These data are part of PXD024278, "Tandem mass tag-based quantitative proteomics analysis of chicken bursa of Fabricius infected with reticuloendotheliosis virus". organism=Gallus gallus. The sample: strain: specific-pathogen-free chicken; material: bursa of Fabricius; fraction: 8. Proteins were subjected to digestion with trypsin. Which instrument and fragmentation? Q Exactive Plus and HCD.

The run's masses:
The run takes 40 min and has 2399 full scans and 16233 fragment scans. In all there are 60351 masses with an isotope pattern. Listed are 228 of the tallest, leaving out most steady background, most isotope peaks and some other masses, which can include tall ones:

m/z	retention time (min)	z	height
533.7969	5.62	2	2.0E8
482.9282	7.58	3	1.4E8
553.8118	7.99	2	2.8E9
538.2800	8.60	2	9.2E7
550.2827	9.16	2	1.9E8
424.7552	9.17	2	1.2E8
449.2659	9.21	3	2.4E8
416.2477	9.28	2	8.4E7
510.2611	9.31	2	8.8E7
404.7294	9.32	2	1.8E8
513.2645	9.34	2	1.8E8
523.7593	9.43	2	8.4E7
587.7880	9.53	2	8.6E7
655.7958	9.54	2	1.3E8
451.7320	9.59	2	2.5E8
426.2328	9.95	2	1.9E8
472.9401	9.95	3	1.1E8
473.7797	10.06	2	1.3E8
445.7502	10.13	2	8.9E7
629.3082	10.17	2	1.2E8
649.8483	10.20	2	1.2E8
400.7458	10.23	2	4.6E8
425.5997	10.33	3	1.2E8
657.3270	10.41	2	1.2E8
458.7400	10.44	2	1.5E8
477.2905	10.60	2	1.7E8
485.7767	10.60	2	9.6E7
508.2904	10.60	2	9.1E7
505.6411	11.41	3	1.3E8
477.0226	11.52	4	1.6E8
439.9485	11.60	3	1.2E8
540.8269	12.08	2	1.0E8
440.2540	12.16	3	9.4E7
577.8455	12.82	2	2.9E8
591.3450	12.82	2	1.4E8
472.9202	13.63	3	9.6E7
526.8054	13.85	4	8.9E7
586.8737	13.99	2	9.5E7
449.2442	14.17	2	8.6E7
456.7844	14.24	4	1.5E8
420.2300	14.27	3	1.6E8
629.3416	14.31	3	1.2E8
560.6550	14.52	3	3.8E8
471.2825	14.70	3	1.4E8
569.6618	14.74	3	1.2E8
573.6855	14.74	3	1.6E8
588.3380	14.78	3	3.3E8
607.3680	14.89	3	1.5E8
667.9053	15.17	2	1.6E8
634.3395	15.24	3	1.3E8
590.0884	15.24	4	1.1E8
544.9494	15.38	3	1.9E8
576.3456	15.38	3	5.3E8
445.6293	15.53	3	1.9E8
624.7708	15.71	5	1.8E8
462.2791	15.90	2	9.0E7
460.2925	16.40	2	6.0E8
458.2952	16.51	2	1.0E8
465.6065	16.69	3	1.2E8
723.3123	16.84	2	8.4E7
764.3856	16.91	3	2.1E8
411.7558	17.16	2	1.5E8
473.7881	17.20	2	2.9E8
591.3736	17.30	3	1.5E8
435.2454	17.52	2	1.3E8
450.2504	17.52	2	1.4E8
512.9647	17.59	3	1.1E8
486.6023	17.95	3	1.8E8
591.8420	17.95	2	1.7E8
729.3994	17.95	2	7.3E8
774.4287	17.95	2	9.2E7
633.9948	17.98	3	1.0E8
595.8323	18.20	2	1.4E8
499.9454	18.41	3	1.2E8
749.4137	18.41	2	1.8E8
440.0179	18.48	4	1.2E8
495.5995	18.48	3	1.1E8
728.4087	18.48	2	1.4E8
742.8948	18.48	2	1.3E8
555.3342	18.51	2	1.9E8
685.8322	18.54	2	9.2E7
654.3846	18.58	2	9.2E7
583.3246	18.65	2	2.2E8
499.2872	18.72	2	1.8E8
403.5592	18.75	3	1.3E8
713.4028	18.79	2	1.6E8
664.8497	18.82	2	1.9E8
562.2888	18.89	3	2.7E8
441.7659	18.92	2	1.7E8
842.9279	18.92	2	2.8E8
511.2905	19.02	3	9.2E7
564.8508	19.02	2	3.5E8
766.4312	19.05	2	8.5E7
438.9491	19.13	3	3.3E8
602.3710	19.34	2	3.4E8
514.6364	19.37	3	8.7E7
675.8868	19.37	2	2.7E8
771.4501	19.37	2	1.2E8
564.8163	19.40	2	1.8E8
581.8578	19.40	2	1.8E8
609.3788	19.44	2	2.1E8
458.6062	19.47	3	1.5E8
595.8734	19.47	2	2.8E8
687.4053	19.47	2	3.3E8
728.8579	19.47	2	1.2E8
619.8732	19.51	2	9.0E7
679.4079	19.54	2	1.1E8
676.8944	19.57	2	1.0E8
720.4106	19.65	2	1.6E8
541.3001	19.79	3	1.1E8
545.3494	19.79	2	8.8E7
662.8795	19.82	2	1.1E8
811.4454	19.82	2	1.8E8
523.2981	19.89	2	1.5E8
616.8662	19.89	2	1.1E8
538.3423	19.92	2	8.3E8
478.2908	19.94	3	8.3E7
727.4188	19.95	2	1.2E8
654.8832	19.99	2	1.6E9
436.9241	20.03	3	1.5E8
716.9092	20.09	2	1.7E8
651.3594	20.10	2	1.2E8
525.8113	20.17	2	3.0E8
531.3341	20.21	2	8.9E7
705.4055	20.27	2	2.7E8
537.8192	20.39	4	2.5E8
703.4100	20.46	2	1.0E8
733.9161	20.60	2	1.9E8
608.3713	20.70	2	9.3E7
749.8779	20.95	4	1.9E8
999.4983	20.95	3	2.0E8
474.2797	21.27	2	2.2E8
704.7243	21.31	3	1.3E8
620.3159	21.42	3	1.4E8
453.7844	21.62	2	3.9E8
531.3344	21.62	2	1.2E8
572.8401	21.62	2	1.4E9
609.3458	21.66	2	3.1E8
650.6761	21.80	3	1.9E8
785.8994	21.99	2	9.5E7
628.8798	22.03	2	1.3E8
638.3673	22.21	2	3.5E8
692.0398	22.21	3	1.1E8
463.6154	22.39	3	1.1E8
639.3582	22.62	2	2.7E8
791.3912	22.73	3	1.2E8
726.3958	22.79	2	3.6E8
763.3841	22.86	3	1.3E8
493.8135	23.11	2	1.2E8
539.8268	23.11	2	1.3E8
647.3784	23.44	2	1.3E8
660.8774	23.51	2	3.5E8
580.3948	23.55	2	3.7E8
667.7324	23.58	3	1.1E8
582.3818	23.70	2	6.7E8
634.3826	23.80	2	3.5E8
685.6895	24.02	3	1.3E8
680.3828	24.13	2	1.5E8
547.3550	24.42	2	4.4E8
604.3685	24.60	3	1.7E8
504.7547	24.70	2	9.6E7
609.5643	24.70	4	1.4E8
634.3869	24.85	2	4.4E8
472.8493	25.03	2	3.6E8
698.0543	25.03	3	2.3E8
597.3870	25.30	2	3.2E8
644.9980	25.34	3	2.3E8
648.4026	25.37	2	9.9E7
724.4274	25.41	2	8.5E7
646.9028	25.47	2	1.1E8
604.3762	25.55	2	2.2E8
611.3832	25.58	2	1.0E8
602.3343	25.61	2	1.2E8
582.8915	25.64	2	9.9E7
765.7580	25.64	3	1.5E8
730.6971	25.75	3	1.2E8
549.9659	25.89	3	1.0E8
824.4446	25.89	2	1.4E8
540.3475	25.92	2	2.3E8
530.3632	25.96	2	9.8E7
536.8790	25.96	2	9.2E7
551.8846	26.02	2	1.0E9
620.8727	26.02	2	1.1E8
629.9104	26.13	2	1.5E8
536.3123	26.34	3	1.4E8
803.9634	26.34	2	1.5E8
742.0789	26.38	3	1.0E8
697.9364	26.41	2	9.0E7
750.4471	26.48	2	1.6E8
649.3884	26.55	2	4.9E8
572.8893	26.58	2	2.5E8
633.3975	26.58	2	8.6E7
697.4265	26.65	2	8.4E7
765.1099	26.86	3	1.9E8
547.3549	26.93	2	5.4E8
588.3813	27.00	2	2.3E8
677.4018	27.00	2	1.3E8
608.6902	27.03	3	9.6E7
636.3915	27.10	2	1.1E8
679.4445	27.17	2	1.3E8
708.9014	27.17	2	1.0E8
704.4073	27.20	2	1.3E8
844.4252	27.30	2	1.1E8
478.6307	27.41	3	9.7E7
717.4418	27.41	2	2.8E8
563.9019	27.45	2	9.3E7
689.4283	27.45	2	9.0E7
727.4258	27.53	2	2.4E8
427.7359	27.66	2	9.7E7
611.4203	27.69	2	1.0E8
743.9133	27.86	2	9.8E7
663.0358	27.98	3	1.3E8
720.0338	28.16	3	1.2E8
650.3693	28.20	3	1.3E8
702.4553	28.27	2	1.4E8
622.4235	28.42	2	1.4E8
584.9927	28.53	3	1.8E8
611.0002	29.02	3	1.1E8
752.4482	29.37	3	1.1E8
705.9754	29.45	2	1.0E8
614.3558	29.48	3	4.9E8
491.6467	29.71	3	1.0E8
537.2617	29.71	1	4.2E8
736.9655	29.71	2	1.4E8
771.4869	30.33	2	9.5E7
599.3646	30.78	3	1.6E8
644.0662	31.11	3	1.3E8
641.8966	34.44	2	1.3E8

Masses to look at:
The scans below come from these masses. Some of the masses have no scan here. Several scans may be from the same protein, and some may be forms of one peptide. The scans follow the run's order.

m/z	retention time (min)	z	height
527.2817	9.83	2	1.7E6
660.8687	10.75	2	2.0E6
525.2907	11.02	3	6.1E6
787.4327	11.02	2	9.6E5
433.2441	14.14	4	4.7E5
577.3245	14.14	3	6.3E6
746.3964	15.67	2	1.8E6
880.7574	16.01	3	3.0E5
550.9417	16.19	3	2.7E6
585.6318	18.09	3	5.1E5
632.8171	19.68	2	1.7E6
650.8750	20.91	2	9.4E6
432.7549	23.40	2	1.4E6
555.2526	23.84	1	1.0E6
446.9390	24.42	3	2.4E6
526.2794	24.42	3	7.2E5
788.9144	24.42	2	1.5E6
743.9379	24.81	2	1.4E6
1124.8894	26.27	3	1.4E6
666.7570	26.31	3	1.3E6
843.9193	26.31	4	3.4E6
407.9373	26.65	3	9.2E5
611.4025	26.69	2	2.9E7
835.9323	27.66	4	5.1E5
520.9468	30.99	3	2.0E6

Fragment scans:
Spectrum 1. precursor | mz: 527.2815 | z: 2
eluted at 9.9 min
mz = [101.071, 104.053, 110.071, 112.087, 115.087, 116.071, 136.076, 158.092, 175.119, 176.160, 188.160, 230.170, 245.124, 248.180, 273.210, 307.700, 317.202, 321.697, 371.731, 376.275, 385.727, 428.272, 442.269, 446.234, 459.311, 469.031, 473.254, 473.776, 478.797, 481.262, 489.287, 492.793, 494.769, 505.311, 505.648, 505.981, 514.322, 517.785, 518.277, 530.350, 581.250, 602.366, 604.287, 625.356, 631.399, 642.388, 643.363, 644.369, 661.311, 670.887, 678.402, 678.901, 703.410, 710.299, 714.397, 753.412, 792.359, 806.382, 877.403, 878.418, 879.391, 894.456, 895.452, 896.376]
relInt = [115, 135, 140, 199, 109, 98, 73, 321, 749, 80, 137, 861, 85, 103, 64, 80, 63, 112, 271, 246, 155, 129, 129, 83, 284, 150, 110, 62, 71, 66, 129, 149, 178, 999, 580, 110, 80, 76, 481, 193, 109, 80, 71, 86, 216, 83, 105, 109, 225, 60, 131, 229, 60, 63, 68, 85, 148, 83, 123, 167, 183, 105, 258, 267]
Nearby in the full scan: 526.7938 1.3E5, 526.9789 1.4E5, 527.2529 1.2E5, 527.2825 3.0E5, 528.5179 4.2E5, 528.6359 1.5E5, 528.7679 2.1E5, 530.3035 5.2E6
Top candidate: no reliable match

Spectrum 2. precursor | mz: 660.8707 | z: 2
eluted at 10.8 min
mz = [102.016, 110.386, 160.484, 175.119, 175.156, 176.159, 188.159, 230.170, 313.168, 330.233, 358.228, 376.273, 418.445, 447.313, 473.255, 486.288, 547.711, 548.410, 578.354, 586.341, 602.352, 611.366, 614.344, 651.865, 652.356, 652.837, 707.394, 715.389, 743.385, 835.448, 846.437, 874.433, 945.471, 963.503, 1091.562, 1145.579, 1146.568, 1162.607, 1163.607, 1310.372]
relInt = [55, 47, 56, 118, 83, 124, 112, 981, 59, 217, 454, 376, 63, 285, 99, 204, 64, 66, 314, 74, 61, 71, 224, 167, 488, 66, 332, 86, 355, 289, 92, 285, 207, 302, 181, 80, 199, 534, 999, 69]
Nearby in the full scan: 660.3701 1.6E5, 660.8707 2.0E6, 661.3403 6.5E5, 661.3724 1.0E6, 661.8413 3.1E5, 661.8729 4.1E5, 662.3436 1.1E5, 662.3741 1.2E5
Top candidate: (tmt)-QQQEMAK(tmt)
Confidence: 99%
Not ruled out: none close
Ions assigned:
230.170 intact tag
330.233 a1
358.228 b1
376.273 y1
447.313 y2
473.255 y6-H2O²⁺
486.288 b2
578.354 y3
586.341 a3
614.344 b3
651.865 prec-H2O²⁺
652.356 prec-NH3²⁺
707.394 y4
715.389 a4
743.385 b4
835.448 y5
846.437 a5
874.433 b5
945.471 b6
963.503 y6

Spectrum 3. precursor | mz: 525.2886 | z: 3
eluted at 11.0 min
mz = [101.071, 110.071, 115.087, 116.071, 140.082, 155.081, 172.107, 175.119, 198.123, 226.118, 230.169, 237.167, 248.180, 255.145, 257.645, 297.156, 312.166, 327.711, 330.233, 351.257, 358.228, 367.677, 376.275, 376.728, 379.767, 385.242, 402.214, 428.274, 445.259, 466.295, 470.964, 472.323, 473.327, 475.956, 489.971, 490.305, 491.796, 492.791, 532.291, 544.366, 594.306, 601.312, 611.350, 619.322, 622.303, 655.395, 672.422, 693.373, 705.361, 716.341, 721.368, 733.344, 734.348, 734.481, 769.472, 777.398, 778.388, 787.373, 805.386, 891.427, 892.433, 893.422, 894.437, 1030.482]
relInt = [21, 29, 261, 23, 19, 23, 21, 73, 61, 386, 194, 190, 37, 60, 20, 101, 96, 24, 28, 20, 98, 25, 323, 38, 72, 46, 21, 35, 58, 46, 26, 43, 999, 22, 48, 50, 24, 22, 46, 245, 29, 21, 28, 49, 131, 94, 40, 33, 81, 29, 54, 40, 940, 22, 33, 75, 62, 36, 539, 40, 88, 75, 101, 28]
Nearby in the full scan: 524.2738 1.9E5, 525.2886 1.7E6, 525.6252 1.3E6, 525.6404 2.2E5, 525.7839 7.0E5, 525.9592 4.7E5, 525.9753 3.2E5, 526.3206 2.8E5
Top candidate: (tmt)-QSSSDAPQAPK(tmt)
Confidence: 99%
Not ruled out: none close
Ions assigned:
101.071 imm(Q)
198.123 internal PQ-CO
226.118 internal PQ
230.169 intact tag
237.167 y2²⁺
297.156 internal APQ
330.233 a1
358.228 b1
376.275 y1
376.728 y5-NH3²⁺
385.242 y5²⁺
445.259 b2
473.327 y2
532.291 b3
544.366 y3
601.312 b4-H2O
619.322 b4
655.395 y4-NH3
672.422 y4
716.341 b5-H2O
734.348 b5
769.472 y5
787.373 b6-H2O
805.386 b6

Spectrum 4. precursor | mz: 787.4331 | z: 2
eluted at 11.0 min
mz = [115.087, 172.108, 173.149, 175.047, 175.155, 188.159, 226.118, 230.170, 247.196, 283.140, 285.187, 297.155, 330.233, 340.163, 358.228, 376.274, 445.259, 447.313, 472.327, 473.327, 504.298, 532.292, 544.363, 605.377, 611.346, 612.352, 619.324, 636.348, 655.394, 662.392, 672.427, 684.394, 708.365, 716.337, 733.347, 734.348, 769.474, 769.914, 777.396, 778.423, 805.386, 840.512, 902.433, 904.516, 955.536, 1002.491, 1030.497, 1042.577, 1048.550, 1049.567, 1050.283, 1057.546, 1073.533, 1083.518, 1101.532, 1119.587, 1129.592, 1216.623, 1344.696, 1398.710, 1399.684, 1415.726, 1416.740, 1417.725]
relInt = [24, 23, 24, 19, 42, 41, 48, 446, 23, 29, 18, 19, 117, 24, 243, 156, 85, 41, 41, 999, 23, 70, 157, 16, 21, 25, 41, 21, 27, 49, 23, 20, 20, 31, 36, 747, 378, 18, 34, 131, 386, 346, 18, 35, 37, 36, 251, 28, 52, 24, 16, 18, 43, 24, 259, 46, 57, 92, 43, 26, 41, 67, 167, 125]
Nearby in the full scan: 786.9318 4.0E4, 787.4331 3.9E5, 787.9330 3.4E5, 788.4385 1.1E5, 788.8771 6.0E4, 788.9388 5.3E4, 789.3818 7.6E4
The same neutral mass as scan 3, at another charge and at about the same time. The peaks in common include that scan's b4, b5, b6, y1, y2, y3, y4 and y5.
Top candidate: (tmt)-QSSSDAPQAPK(tmt)
Confidence: 99%
Not ruled out: none close
Ions assigned:
226.118 internal PQ
230.170 intact tag
297.155 internal APQ
330.233 a1
358.228 b1
376.274 y1
445.259 b2
473.327 y2
504.298 a3
532.292 b3
544.363 y3
619.324 b4
655.394 y4-NH3
672.427 y4
716.337 b5-H2O
734.348 b5
769.474 y5
777.396 a6
778.423 prec-H2O²⁺
805.386 b6
840.512 y6
902.433 b7
955.536 y7
1030.497 b8
1042.577 y8
1073.533 a9
1083.518 b9-H2O
1101.532 b9
1129.592 y9
1216.623 y10

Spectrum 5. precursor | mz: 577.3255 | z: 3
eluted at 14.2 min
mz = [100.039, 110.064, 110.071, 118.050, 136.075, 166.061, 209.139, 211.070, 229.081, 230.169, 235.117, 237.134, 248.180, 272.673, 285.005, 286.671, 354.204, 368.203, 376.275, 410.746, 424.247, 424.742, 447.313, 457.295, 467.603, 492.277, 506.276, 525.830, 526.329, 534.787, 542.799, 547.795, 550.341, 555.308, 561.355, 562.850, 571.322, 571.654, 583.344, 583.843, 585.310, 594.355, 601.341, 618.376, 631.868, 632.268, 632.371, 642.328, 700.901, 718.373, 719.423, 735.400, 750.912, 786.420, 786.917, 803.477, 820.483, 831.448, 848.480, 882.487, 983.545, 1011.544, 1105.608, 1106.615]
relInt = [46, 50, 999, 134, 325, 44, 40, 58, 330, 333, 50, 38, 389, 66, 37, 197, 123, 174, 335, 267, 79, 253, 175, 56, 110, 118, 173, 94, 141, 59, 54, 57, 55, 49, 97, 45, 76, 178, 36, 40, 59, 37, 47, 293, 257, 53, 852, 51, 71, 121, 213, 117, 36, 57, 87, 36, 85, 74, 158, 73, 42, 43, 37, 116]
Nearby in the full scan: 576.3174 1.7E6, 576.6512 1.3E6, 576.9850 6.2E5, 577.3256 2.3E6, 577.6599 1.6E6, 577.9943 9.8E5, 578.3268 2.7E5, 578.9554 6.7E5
Top candidate: (tmt)-RGEYIYTGNAK(tmt)
Confidence: 99%
Not ruled out: none close
Ions assigned:
136.075 imm(Y)
230.169 intact tag
286.671 b3²⁺
368.203 b4²⁺
376.275 y1
424.742 b5²⁺
447.313 y2
506.276 b6²⁺
547.795 b7-H2O²⁺
555.308 b3-NH3
561.355 y3
571.322 prec-H2O³⁺
571.654 prec-NH3³⁺
585.310 b8²⁺
618.376 y4
642.328 b9²⁺
718.373 b4-NH3
719.423 y5
735.400 b4
820.483 a5
831.448 b5-NH3
848.480 b5
882.487 y6
983.545 a6
1011.544 b6

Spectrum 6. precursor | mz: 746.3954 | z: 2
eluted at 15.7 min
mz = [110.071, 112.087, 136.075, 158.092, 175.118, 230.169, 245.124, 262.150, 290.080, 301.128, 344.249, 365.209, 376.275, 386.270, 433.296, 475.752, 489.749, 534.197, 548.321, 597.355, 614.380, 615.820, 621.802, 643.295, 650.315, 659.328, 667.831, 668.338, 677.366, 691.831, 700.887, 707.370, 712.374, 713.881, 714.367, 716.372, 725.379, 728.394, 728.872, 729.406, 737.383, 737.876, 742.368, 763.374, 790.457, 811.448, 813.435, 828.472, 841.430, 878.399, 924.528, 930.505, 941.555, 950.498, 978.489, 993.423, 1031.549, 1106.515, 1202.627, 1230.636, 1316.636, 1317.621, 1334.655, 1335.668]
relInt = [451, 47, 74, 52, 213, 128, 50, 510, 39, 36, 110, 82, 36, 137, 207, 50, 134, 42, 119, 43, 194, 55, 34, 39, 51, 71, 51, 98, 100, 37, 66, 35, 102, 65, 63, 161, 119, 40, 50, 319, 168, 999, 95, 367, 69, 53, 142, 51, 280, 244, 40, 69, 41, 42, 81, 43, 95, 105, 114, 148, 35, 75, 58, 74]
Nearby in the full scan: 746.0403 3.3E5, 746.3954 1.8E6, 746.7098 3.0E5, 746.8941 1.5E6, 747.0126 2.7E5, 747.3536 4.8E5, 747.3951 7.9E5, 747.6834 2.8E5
Top candidate: (tmt)-RIDDVIC(cam)ESR
Confidence: 99%
Not ruled out: none close
Ions assigned:
112.087 imm(R-NH3)
158.092 y1-NH3
175.118 y1
230.169 intact tag
245.124 y2-NH3
262.150 y2
290.080 internal C(cam)E
386.270 b1
534.197 y4-NH3
597.355 b3-NH3
614.380 b3
615.820 b8²⁺
659.328 b9²⁺
712.374 b4-NH3
729.406 b4
737.383 prec-H2O²⁺
737.876 prec-NH3²⁺
763.374 y6
811.448 b5-NH3
828.472 b5
878.399 y7
924.528 b6-NH3
941.555 b6
993.423 y8
1106.515 y9
1202.627 a8
1230.636 b8

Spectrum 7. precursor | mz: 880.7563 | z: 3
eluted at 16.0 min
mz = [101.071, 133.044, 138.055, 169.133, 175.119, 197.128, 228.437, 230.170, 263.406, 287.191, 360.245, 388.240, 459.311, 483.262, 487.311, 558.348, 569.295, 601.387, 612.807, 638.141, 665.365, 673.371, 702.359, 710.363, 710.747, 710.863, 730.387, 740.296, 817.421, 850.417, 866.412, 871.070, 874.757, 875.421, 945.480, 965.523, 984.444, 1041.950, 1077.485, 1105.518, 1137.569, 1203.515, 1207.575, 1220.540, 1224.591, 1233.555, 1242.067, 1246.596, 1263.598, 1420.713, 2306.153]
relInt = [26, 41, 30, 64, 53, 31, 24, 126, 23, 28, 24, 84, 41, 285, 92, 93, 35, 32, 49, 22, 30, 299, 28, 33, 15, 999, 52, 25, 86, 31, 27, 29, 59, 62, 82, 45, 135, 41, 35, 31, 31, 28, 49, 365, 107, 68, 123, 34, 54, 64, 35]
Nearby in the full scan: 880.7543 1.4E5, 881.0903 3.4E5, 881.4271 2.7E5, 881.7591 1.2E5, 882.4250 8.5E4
Top candidate: (tmt)-GTVADGSQC(cam)DPVSGDC(cam)LC(cam)K(tmt)R
Confidence: 99%
Not ruled out: none close
Ions assigned:
101.071 imm(Q)
133.044 imm(C(cam))
169.133 internal PV-CO
175.119 y1
197.128 internal PV
230.170 intact tag
287.191 b1
360.245 a2
388.240 b2
459.311 a3
483.262 y5²⁺
487.311 b3
558.348 b4
569.295 y7²⁺
612.807 y8²⁺
673.371 b5
702.359 y10-NH3²⁺
710.863 y10²⁺
730.387 b6
817.421 b7
874.757 prec-H2O³⁺
945.480 b8
965.523 y5
984.444 y15²⁺
1041.950 y16²⁺
1077.485 y17²⁺
1105.518 b9
1137.569 y7
1203.515 b10-NH3
1207.575 y8-NH3
1220.540 b10
1224.591 y8
1233.555 b19²⁺
1420.713 y10

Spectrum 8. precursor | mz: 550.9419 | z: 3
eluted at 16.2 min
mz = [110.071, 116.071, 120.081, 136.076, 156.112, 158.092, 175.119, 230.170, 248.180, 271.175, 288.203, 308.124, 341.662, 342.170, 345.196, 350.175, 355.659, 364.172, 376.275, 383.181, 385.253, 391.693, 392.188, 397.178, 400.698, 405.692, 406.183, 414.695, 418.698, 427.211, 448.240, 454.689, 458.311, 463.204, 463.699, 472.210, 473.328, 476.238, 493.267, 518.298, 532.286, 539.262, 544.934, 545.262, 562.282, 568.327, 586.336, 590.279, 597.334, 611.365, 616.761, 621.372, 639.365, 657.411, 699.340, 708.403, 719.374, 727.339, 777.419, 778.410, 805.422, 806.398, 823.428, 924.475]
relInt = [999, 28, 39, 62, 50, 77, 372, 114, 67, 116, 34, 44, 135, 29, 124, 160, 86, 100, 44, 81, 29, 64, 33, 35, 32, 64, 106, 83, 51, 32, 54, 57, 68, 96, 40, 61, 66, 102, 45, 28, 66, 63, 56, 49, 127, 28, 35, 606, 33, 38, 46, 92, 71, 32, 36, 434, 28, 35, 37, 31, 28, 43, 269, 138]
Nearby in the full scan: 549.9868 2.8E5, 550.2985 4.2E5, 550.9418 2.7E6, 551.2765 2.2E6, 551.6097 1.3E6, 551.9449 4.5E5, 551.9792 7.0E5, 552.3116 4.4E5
Top candidate: (tmt)-DMNHTN(deam)SYGIIR
Confidence: 99%
Not ruled out: none close
Ions assigned:
110.071 imm(H)
136.076 imm(Y)
158.092 y1-NH3
175.119 y1
230.170 intact tag
271.175 y2-NH3
288.203 y2
308.124 internal SYG
345.196 b1
355.659 b4-NH3²⁺
364.172 b4²⁺
405.692 b5-H2O²⁺
406.183 b5-NH3²⁺
414.695 b5²⁺
448.240 a2
458.311 y4
463.204 b6-H2O²⁺
463.699 b6-NH3²⁺
472.210 b6²⁺
476.238 b2
544.934 prec-H2O³⁺
545.262 prec-NH3³⁺
562.282 a3
590.279 b3
616.761 b9-H2O²⁺
621.372 y5
699.340 a4
708.403 y6
727.339 b4
805.422 y7-H2O
806.398 y7-NH3
823.428 y7
924.475 y8

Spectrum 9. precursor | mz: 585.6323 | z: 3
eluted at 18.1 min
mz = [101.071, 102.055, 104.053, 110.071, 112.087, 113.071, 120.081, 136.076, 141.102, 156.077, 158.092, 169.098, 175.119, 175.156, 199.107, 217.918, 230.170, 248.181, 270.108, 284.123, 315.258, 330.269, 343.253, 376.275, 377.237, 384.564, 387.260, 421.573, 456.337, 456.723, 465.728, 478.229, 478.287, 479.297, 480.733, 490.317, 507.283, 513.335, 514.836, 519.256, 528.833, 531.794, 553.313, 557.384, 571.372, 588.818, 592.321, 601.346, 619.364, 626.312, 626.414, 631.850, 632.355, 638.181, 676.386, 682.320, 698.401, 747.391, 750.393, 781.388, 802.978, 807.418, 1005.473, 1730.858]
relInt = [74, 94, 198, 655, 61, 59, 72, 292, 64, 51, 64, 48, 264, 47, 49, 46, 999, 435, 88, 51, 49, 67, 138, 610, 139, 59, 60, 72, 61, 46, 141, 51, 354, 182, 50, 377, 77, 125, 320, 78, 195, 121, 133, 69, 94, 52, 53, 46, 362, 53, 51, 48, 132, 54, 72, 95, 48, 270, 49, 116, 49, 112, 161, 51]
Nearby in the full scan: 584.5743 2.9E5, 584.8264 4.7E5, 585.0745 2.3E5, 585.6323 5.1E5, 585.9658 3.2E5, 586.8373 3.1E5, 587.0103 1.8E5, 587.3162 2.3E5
Top candidate: (tmt)-FTPGDNSGMENK(tmt)
Confidence: 99%
Not ruled out: none close
Ions assigned:
102.055 imm(E)
104.053 imm(M)
120.081 imm(F)
230.170 intact tag
270.108 internal PGD
376.275 y1
377.237 b1
478.287 b2
490.317 y2
601.346 y3-H2O
619.364 y3
632.355 b4
747.391 b5
750.393 y4
807.418 y5
1005.473 b8

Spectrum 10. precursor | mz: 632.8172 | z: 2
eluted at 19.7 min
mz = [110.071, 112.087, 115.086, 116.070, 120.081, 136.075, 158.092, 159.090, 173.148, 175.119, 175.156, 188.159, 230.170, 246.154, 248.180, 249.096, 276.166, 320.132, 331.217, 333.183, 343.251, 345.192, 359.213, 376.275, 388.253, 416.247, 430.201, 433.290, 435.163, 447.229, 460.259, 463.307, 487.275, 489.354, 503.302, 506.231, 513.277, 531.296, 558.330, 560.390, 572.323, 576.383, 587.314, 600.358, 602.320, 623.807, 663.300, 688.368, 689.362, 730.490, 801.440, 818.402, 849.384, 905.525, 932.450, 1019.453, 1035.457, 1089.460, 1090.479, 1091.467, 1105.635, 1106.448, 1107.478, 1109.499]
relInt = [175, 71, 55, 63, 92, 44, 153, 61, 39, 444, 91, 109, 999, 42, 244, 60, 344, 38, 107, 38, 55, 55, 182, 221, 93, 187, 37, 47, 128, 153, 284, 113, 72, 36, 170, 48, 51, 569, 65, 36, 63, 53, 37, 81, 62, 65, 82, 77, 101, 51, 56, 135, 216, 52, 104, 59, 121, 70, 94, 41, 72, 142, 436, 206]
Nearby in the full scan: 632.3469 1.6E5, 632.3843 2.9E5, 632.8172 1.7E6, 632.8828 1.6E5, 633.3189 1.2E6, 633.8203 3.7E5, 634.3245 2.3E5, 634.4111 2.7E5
Top candidate: (tmt)-WWSENSAR
Confidence: 99%
Not ruled out: none close
Ions assigned:
112.087 imm(R-NH3)
158.092 y1-NH3
159.090 imm(W)
175.119 y1
230.170 intact tag
246.154 y2
333.183 y3
388.253 a1
416.247 b1
430.201 y4-NH3
447.229 y4
602.320 b2
623.807 prec-H2O²⁺
663.300 y6
689.362 b3
818.402 b4
849.384 y7
932.450 b5

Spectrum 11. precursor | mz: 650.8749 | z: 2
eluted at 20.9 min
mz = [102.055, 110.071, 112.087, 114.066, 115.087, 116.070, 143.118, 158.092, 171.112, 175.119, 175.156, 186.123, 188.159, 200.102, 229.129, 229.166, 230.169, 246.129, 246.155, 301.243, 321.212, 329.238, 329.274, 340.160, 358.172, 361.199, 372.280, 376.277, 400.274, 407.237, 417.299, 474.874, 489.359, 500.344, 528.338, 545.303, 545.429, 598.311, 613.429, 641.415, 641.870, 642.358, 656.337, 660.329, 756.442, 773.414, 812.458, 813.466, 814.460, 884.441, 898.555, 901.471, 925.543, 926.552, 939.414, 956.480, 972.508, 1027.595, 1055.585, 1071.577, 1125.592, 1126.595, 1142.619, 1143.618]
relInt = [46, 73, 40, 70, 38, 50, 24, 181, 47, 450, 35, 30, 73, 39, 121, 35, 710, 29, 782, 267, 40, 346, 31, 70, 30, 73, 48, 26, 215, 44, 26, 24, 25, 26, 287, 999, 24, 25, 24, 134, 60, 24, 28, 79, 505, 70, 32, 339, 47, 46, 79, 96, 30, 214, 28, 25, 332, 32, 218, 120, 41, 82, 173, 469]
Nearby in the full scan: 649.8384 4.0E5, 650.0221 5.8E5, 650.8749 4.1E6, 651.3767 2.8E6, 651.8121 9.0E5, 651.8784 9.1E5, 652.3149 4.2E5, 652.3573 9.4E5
Top candidate: (tmt)-VAQLDGLEAR
Confidence: 99%
Not ruled out: none close
Ions assigned:
102.055 imm(E)
112.087 imm(R-NH3)
143.118 internal GL-CO
158.092 y1-NH3
171.112 internal GL
175.119 y1
200.102 internal AQ
229.129 y2-NH3
230.169 intact tag
246.155 y2
301.243 a1
329.238 b1
358.172 y3-NH3
372.280 a2
400.274 b2
528.338 b3
545.303 y5
641.415 b4
641.870 prec-H2O²⁺
642.358 prec-NH3²⁺
660.329 y6
756.442 b5
773.414 y7
813.466 b6
884.441 y8-NH3
898.555 a7
901.471 y8
926.552 b7
972.508 y9
1027.595 a8
1055.585 b8

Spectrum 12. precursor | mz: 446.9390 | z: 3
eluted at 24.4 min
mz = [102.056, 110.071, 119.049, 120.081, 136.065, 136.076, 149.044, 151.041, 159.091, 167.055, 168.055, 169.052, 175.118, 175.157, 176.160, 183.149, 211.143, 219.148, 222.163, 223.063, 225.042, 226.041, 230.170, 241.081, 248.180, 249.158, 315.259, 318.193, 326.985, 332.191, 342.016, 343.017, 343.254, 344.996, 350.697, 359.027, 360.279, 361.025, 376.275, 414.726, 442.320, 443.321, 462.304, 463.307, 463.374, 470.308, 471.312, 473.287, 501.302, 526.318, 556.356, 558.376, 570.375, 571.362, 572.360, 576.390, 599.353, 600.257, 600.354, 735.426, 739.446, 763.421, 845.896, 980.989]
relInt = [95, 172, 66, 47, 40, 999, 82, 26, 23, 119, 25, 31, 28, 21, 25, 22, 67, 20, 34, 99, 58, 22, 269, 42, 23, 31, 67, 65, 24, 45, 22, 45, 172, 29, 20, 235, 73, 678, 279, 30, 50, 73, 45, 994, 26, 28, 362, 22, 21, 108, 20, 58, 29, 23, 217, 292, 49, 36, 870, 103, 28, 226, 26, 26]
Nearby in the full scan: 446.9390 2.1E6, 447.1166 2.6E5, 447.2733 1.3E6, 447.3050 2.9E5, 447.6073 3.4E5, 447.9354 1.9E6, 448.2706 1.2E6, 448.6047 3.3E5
Top candidate: (tmt)-LQEYLSK(tmt)
Confidence: 90%
Not ruled out: none close
Ions assigned:
102.056 imm(E)
136.076 imm(Y)
230.170 intact tag
315.259 a1
343.254 b1
376.275 y1
443.321 a2
463.307 y2
471.312 b2
558.376 y3-H2O
572.360 a3
576.390 y3
600.354 b3
735.426 a4
763.421 b4

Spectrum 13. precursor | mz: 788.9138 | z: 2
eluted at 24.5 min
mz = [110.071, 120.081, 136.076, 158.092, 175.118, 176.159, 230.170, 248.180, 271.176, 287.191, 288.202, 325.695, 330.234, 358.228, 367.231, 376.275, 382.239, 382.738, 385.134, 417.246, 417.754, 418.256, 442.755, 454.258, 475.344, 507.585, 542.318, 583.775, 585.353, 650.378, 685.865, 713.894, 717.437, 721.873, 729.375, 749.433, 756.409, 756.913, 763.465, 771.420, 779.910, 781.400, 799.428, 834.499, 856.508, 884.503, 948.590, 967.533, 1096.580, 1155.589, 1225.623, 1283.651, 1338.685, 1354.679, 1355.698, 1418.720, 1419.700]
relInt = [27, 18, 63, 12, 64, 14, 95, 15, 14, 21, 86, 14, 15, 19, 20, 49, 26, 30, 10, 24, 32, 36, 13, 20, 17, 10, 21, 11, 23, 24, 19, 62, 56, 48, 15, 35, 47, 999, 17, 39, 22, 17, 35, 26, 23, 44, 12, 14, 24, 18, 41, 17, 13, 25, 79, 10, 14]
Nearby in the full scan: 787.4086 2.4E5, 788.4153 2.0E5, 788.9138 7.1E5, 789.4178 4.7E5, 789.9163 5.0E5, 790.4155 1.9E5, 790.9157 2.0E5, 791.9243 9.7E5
Top candidate: (tmt)-GAGGLEGLM(ox)EELR
Confidence: 99%
Not ruled out: none close
Ions assigned:
158.092 y1-NH3
175.118 y1
230.170 intact tag
271.176 y2-NH3
287.191 b1
288.202 y2
330.234 a2
358.228 b2
417.246 y3
454.258 b4-H2O
585.353 b5
756.913 prec-CH4SO²⁺
771.420 b7
779.910 prec-H2O²⁺
799.428 y7-CH4SO
856.508 a8
884.503 b8
967.533 b9-CH4SO
1096.580 b10-CH4SO
1225.623 b11-CH4SO

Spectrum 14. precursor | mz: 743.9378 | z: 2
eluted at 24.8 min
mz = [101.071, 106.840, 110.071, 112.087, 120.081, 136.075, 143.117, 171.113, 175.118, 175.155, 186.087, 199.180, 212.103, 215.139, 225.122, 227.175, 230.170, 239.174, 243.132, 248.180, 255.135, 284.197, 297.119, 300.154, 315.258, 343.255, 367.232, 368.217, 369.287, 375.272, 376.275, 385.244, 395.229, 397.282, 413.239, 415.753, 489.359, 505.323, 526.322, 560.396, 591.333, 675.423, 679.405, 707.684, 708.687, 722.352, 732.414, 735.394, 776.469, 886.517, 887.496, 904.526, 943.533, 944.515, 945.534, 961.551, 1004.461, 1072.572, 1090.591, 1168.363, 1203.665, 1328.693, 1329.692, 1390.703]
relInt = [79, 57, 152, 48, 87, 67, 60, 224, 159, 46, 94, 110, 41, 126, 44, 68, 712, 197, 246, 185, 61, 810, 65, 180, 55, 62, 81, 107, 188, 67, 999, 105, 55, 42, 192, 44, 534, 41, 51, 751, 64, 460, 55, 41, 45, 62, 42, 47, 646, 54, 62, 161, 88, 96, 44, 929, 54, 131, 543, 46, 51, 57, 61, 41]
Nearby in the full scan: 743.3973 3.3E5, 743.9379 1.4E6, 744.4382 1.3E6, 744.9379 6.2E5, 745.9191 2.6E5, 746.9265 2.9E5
Top candidate: LGLLEGQTDALK(tmt)
Confidence: 99%
Not ruled out: none close
Ions assigned:
101.071 imm(Q)
143.117 a2
171.113 b2
186.087 internal GQ
199.180 internal LL-CO
215.139 internal LE-CO
225.122 internal LE-H2O
227.175 internal LL
230.170 intact tag
243.132 internal LE
284.197 b3
300.154 internal LEG
369.287 a4
376.275 y1
397.282 b4
413.239 internal GLLE
489.359 y2
526.322 b5
560.396 y3
675.423 y4
776.469 y5
886.517 y6-H2O
887.496 y6-NH3
904.526 y6
943.533 y7-H2O
944.515 y7-NH3
961.551 y7
1072.572 y8-H2O
1090.591 y8

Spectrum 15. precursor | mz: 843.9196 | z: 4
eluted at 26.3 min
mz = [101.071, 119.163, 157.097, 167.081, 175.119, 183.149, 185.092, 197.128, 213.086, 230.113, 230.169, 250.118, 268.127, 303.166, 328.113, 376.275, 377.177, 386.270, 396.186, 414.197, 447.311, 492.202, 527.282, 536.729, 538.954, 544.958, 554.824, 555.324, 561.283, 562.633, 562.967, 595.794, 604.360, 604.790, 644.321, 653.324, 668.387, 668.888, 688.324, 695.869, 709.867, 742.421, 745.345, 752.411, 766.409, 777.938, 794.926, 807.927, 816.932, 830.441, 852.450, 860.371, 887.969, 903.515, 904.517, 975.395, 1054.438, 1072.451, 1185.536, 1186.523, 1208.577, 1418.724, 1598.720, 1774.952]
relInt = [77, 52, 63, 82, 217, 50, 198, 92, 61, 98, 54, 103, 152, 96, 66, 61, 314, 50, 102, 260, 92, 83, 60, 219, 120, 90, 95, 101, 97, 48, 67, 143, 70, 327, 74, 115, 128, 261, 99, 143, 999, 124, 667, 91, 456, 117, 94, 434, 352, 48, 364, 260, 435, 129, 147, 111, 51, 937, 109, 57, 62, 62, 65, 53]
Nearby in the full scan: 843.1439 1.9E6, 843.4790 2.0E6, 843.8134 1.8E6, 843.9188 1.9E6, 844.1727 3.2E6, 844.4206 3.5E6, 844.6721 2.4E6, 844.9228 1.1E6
Top candidate: (tmt)-RPTETFC(cam)SPLITAAPSTQLPDDGPVDSDR
Confidence: 99%
Not ruled out: none close
Ions assigned:
101.071 imm(Q)
157.097 internal SP-CO
167.081 internal SP-H2O
175.119 y1
185.092 internal SP
197.128 internal PV
213.086 internal PD
230.113 internal TQ
230.169 intact tag
328.113 internal PDD
377.177 y3
386.270 b1
414.197 internal PSTQ
492.202 y4
527.282 internal PSTQL
536.729 y10²⁺
561.283 b7²⁺
595.794 b8-H2O²⁺
644.321 b9-H2O²⁺
653.324 b9²⁺
688.324 y6
709.867 b10²⁺
745.345 y7
766.409 b11²⁺
807.927 b12-H2O²⁺
816.932 b12²⁺
852.450 b13²⁺
860.371 y8
887.969 b14²⁺
975.395 y9
1054.438 y10-H2O
1072.451 y10
1185.536 y11
1418.724 b10
1598.720 y15

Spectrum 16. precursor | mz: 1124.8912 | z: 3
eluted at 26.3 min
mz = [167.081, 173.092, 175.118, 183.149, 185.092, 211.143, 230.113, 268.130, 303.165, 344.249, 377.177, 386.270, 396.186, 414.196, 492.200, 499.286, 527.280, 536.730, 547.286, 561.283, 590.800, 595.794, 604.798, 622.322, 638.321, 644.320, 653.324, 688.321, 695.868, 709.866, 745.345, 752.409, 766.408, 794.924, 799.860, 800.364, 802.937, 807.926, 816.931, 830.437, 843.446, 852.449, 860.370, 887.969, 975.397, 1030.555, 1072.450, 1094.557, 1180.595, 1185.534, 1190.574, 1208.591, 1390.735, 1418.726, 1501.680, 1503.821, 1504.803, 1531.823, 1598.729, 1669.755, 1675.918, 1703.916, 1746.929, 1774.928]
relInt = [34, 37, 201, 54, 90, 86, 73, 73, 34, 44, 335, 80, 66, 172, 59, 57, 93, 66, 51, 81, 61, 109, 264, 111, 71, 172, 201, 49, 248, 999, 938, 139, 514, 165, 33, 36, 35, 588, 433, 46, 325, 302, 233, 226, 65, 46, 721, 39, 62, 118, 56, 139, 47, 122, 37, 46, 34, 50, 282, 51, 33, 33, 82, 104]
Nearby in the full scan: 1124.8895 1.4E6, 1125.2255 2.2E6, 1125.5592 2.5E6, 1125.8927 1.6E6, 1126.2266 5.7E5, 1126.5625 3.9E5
Same neutral mass as scan 15, in a different charge state and at about the same time. Shared peaks include scan 15's y6, y7, y8, y9, y10, y10²⁺, y11 and y15.
Top candidate: (tmt)-RPTETFC(cam)SPLITAAPSTQLPDDGPVDSDR
Confidence: 99%
Not ruled out: none close
Ions assigned:
167.081 internal SP-H2O
173.092 internal TA
175.118 y1
183.149 internal PL-CO
185.092 internal SP
211.143 internal PL
230.113 internal TQ
377.177 y3
386.270 b1
414.196 internal PSTQ
492.200 y4
527.280 internal PSTQL
536.730 y10²⁺
561.283 b7²⁺
595.794 b8-H2O²⁺
604.798 b8²⁺
644.320 b9-H2O²⁺
653.324 b9²⁺
688.321 y6
709.866 b10²⁺
745.345 y7
766.408 b11²⁺
799.860 y15²⁺
800.364 y15²⁺ M+1
807.926 b12-H2O²⁺
816.931 b12²⁺
843.446 b13-H2O²⁺
852.449 b13²⁺
860.370 y8
887.969 b14²⁺
975.397 y9
1072.450 y10
1094.557 b18²⁺
1180.595 a8
1185.534 y11
1190.574 b8-H2O
1208.591 b8
1390.735 a10
1418.726 b10
1501.680 y14
1598.729 y15
1669.755 y16
1746.929 a14
1774.928 b14

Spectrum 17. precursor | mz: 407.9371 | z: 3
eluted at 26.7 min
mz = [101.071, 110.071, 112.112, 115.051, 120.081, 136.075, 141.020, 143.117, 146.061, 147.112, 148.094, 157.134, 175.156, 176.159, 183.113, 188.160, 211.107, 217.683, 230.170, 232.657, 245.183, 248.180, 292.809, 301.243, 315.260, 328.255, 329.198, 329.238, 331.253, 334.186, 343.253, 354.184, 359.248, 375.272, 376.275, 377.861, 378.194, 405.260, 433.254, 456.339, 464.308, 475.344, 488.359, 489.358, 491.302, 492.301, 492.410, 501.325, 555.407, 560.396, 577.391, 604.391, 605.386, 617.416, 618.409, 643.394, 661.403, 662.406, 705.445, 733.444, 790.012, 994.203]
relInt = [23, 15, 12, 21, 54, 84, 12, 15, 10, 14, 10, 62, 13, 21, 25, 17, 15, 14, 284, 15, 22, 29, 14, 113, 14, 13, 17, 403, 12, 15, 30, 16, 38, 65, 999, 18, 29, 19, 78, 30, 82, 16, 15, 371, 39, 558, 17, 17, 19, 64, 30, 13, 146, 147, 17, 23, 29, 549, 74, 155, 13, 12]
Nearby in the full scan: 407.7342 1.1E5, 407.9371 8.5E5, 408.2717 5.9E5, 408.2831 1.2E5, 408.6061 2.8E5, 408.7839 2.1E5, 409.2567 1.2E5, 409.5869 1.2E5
Top candidate: (tmt)-VYLGALK(tmt)
Confidence: 98%
Not ruled out: none close
Ions assigned:
136.075 imm(Y)
230.170 intact tag
245.183 y2²⁺
301.243 a1
329.238 b1
359.248 y1-NH3
376.275 y1
464.308 a2
489.358 y2
492.301 b2
560.396 y3
577.391 a3
605.386 b3
617.416 y4
662.406 b4
705.445 a5
733.444 b5

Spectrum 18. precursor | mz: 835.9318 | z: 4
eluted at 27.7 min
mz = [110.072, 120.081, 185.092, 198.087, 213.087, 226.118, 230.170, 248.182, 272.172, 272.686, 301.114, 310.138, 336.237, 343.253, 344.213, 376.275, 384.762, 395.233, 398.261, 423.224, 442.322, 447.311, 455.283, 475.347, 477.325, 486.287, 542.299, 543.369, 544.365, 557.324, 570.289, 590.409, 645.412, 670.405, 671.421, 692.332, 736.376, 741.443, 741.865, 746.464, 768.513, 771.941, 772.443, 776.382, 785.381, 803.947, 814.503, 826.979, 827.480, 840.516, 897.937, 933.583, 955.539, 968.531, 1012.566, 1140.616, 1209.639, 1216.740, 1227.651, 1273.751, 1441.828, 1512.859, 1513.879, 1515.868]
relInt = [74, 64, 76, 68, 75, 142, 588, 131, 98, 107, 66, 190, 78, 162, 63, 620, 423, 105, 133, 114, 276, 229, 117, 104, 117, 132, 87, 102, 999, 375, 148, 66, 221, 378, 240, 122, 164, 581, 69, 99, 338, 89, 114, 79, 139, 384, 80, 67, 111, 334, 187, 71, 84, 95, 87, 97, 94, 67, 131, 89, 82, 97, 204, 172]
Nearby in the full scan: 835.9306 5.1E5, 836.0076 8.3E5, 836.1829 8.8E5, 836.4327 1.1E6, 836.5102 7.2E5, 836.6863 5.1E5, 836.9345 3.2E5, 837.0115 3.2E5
Top candidate: (tmt)-NAAALAVN(deam)GQSPPDIFPADGQSENTTPAK(tmt)
Confidence: 99%
Not ruled out: none close
Ions assigned:
120.081 imm(F)
185.092 internal SP
213.087 internal PD
230.170 intact tag
272.686 y3²⁺
301.114 internal N(deam)GQ
310.138 internal PPD
344.213 b1
376.275 y1
423.224 internal PPDI
447.311 y2
486.287 b3
544.365 y3
557.324 b4
570.289 internal PPDIF
645.412 y4
670.405 b5
741.443 b6
746.464 y5
840.516 b7
955.539 b8
1012.566 b9
1140.616 b10
1209.639 b11-H2O
1227.651 b11

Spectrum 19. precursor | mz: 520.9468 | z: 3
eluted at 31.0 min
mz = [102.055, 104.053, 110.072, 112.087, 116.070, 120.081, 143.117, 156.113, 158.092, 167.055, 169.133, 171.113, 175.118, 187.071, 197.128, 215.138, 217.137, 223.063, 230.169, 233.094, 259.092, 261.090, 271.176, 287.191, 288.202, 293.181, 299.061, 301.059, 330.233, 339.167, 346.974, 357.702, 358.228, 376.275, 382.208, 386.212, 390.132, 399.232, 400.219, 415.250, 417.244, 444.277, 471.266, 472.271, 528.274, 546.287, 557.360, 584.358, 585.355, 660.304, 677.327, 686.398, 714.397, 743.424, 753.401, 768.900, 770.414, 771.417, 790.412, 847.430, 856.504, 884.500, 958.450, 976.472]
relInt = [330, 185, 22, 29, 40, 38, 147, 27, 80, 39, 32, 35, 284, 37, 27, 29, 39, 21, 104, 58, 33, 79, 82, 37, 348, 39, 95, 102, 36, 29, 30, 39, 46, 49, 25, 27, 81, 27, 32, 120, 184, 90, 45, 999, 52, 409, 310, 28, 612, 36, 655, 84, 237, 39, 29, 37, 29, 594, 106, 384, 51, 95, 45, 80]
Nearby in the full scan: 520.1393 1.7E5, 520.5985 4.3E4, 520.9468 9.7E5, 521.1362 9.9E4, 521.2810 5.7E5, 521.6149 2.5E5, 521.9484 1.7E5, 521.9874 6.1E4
Relative to scan 13, the neutral mass is about 15.99 Da lighter. Recurring here: that scan's b1, b2, b5, b7, b8, y1, y2 and y3.
Top candidate: (tmt)-GAGGLEGLMEELR
Confidence: 99%
Not ruled out: none close
Ions assigned:
102.055 imm(E)
104.053 imm(M)
112.087 imm(R-NH3)
143.117 internal GL-CO
158.092 y1-NH3
171.113 internal GL
175.118 y1
187.071 internal EG
230.169 intact tag
233.094 internal ME-CO
259.092 internal EE
261.090 internal ME
271.176 y2-NH3
287.191 b1
288.202 y2
330.233 a2
339.167 y5²⁺
358.228 b2
390.132 internal MEE
399.232 y3-H2O
400.219 y3-NH3
415.250 b3
417.244 y3
444.277 a4
472.271 b4
528.274 y4-H2O
546.287 y4
557.360 a5
585.355 b5
660.304 y5-NH3
677.327 y5
686.398 a6
714.397 b6
743.424 a7
753.401 b7-H2O
771.417 b7
790.412 y6
847.430 y7
856.504 a8
884.500 b8
976.472 y8

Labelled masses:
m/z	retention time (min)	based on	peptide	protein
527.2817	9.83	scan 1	unassigned	-
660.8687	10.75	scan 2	(tmt)-QQQEMAK(tmt)	GOLGA1
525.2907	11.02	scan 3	(tmt)-QSSSDAPQAPK(tmt)	RBBP5
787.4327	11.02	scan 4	(tmt)-QSSSDAPQAPK(tmt)	RBBP5
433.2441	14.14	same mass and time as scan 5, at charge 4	(tmt)-RGEYIYTGNAK(tmt)	RBBP5
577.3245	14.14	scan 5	(tmt)-RGEYIYTGNAK(tmt)	RBBP5
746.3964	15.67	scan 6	(tmt)-RIDDVIC(cam)ESR	LAMB2
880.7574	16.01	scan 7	(tmt)-GTVADGSQC(cam)DPVSGDC(cam)LC(cam)K(tmt)R	a variant or close relative of LAMB2
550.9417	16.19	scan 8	(tmt)-DMNHTN(deam)SYGIIR	PRPF8
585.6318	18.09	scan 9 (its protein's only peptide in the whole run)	(tmt)-FTPGDNSGMENK(tmt)	COBL (rests on one peptide)
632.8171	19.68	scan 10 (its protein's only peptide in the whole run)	(tmt)-WWSENSAR	PRNP (rests on one peptide)
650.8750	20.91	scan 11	(tmt)-VAQLDGLEAR	LAMB2
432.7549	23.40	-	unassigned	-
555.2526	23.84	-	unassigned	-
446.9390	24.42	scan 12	(tmt)-LQEYLSK(tmt)	LARP1
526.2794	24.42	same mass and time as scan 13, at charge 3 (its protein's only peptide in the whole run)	(tmt)-GAGGLEGLM(ox)EELR	PBXIP1 (rests on one peptide)
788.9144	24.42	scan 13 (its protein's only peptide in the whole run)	(tmt)-GAGGLEGLM(ox)EELR	PBXIP1 (rests on one peptide)
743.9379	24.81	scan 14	LGLLEGQTDALK(tmt)	LAMB2
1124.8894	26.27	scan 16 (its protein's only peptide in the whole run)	(tmt)-RPTETFC(cam)SPLITAAPSTQLPDDGPVDSDR	Coronin (Q5ZLL2) (rests on one peptide)
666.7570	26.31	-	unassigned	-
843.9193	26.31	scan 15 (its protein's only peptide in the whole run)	(tmt)-RPTETFC(cam)SPLITAAPSTQLPDDGPVDSDR	Coronin (Q5ZLL2) (rests on one peptide)
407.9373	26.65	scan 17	(tmt)-VYLGALK(tmt)	PRPF8
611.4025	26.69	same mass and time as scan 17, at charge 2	(tmt)-VYLGALK(tmt)	PRPF8
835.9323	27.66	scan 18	(tmt)-NAAALAVN(deam)GQSPPDIFPADGQSENTTPAK(tmt)	LARP1
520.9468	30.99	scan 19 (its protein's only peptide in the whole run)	(tmt)-GAGGLEGLMEELR	PBXIP1 (rests on one peptide)

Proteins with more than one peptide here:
- Scans 3, 4 and 5: 2 peptides of Retinoblastoma-binding protein 5 (RBBP5, Q5ZLX3). These scans cover residues 162-172 and 439-449 of its 539 residues.
- Scans 6, 7, 11 and 14: 4 peptides of Laminin, beta 2 (laminin S) (LAMB2, A0A8V0ZKB2) or of its close relatives.
- Scans 8 and 17: 2 peptides of Pre-mRNA-processing-splicing factor 8 (PRPF8, A0A8V1ACE0). These scans cover residues 123-129 and 1057-1068 of its 2371 residues.
- Scans 12 and 18: 2 peptides of La ribonucleoprotein 1, translational regulator (LARP1, A0A8V0Z015). These scans cover residues 104-132 and 963-969 of its 1049 residues.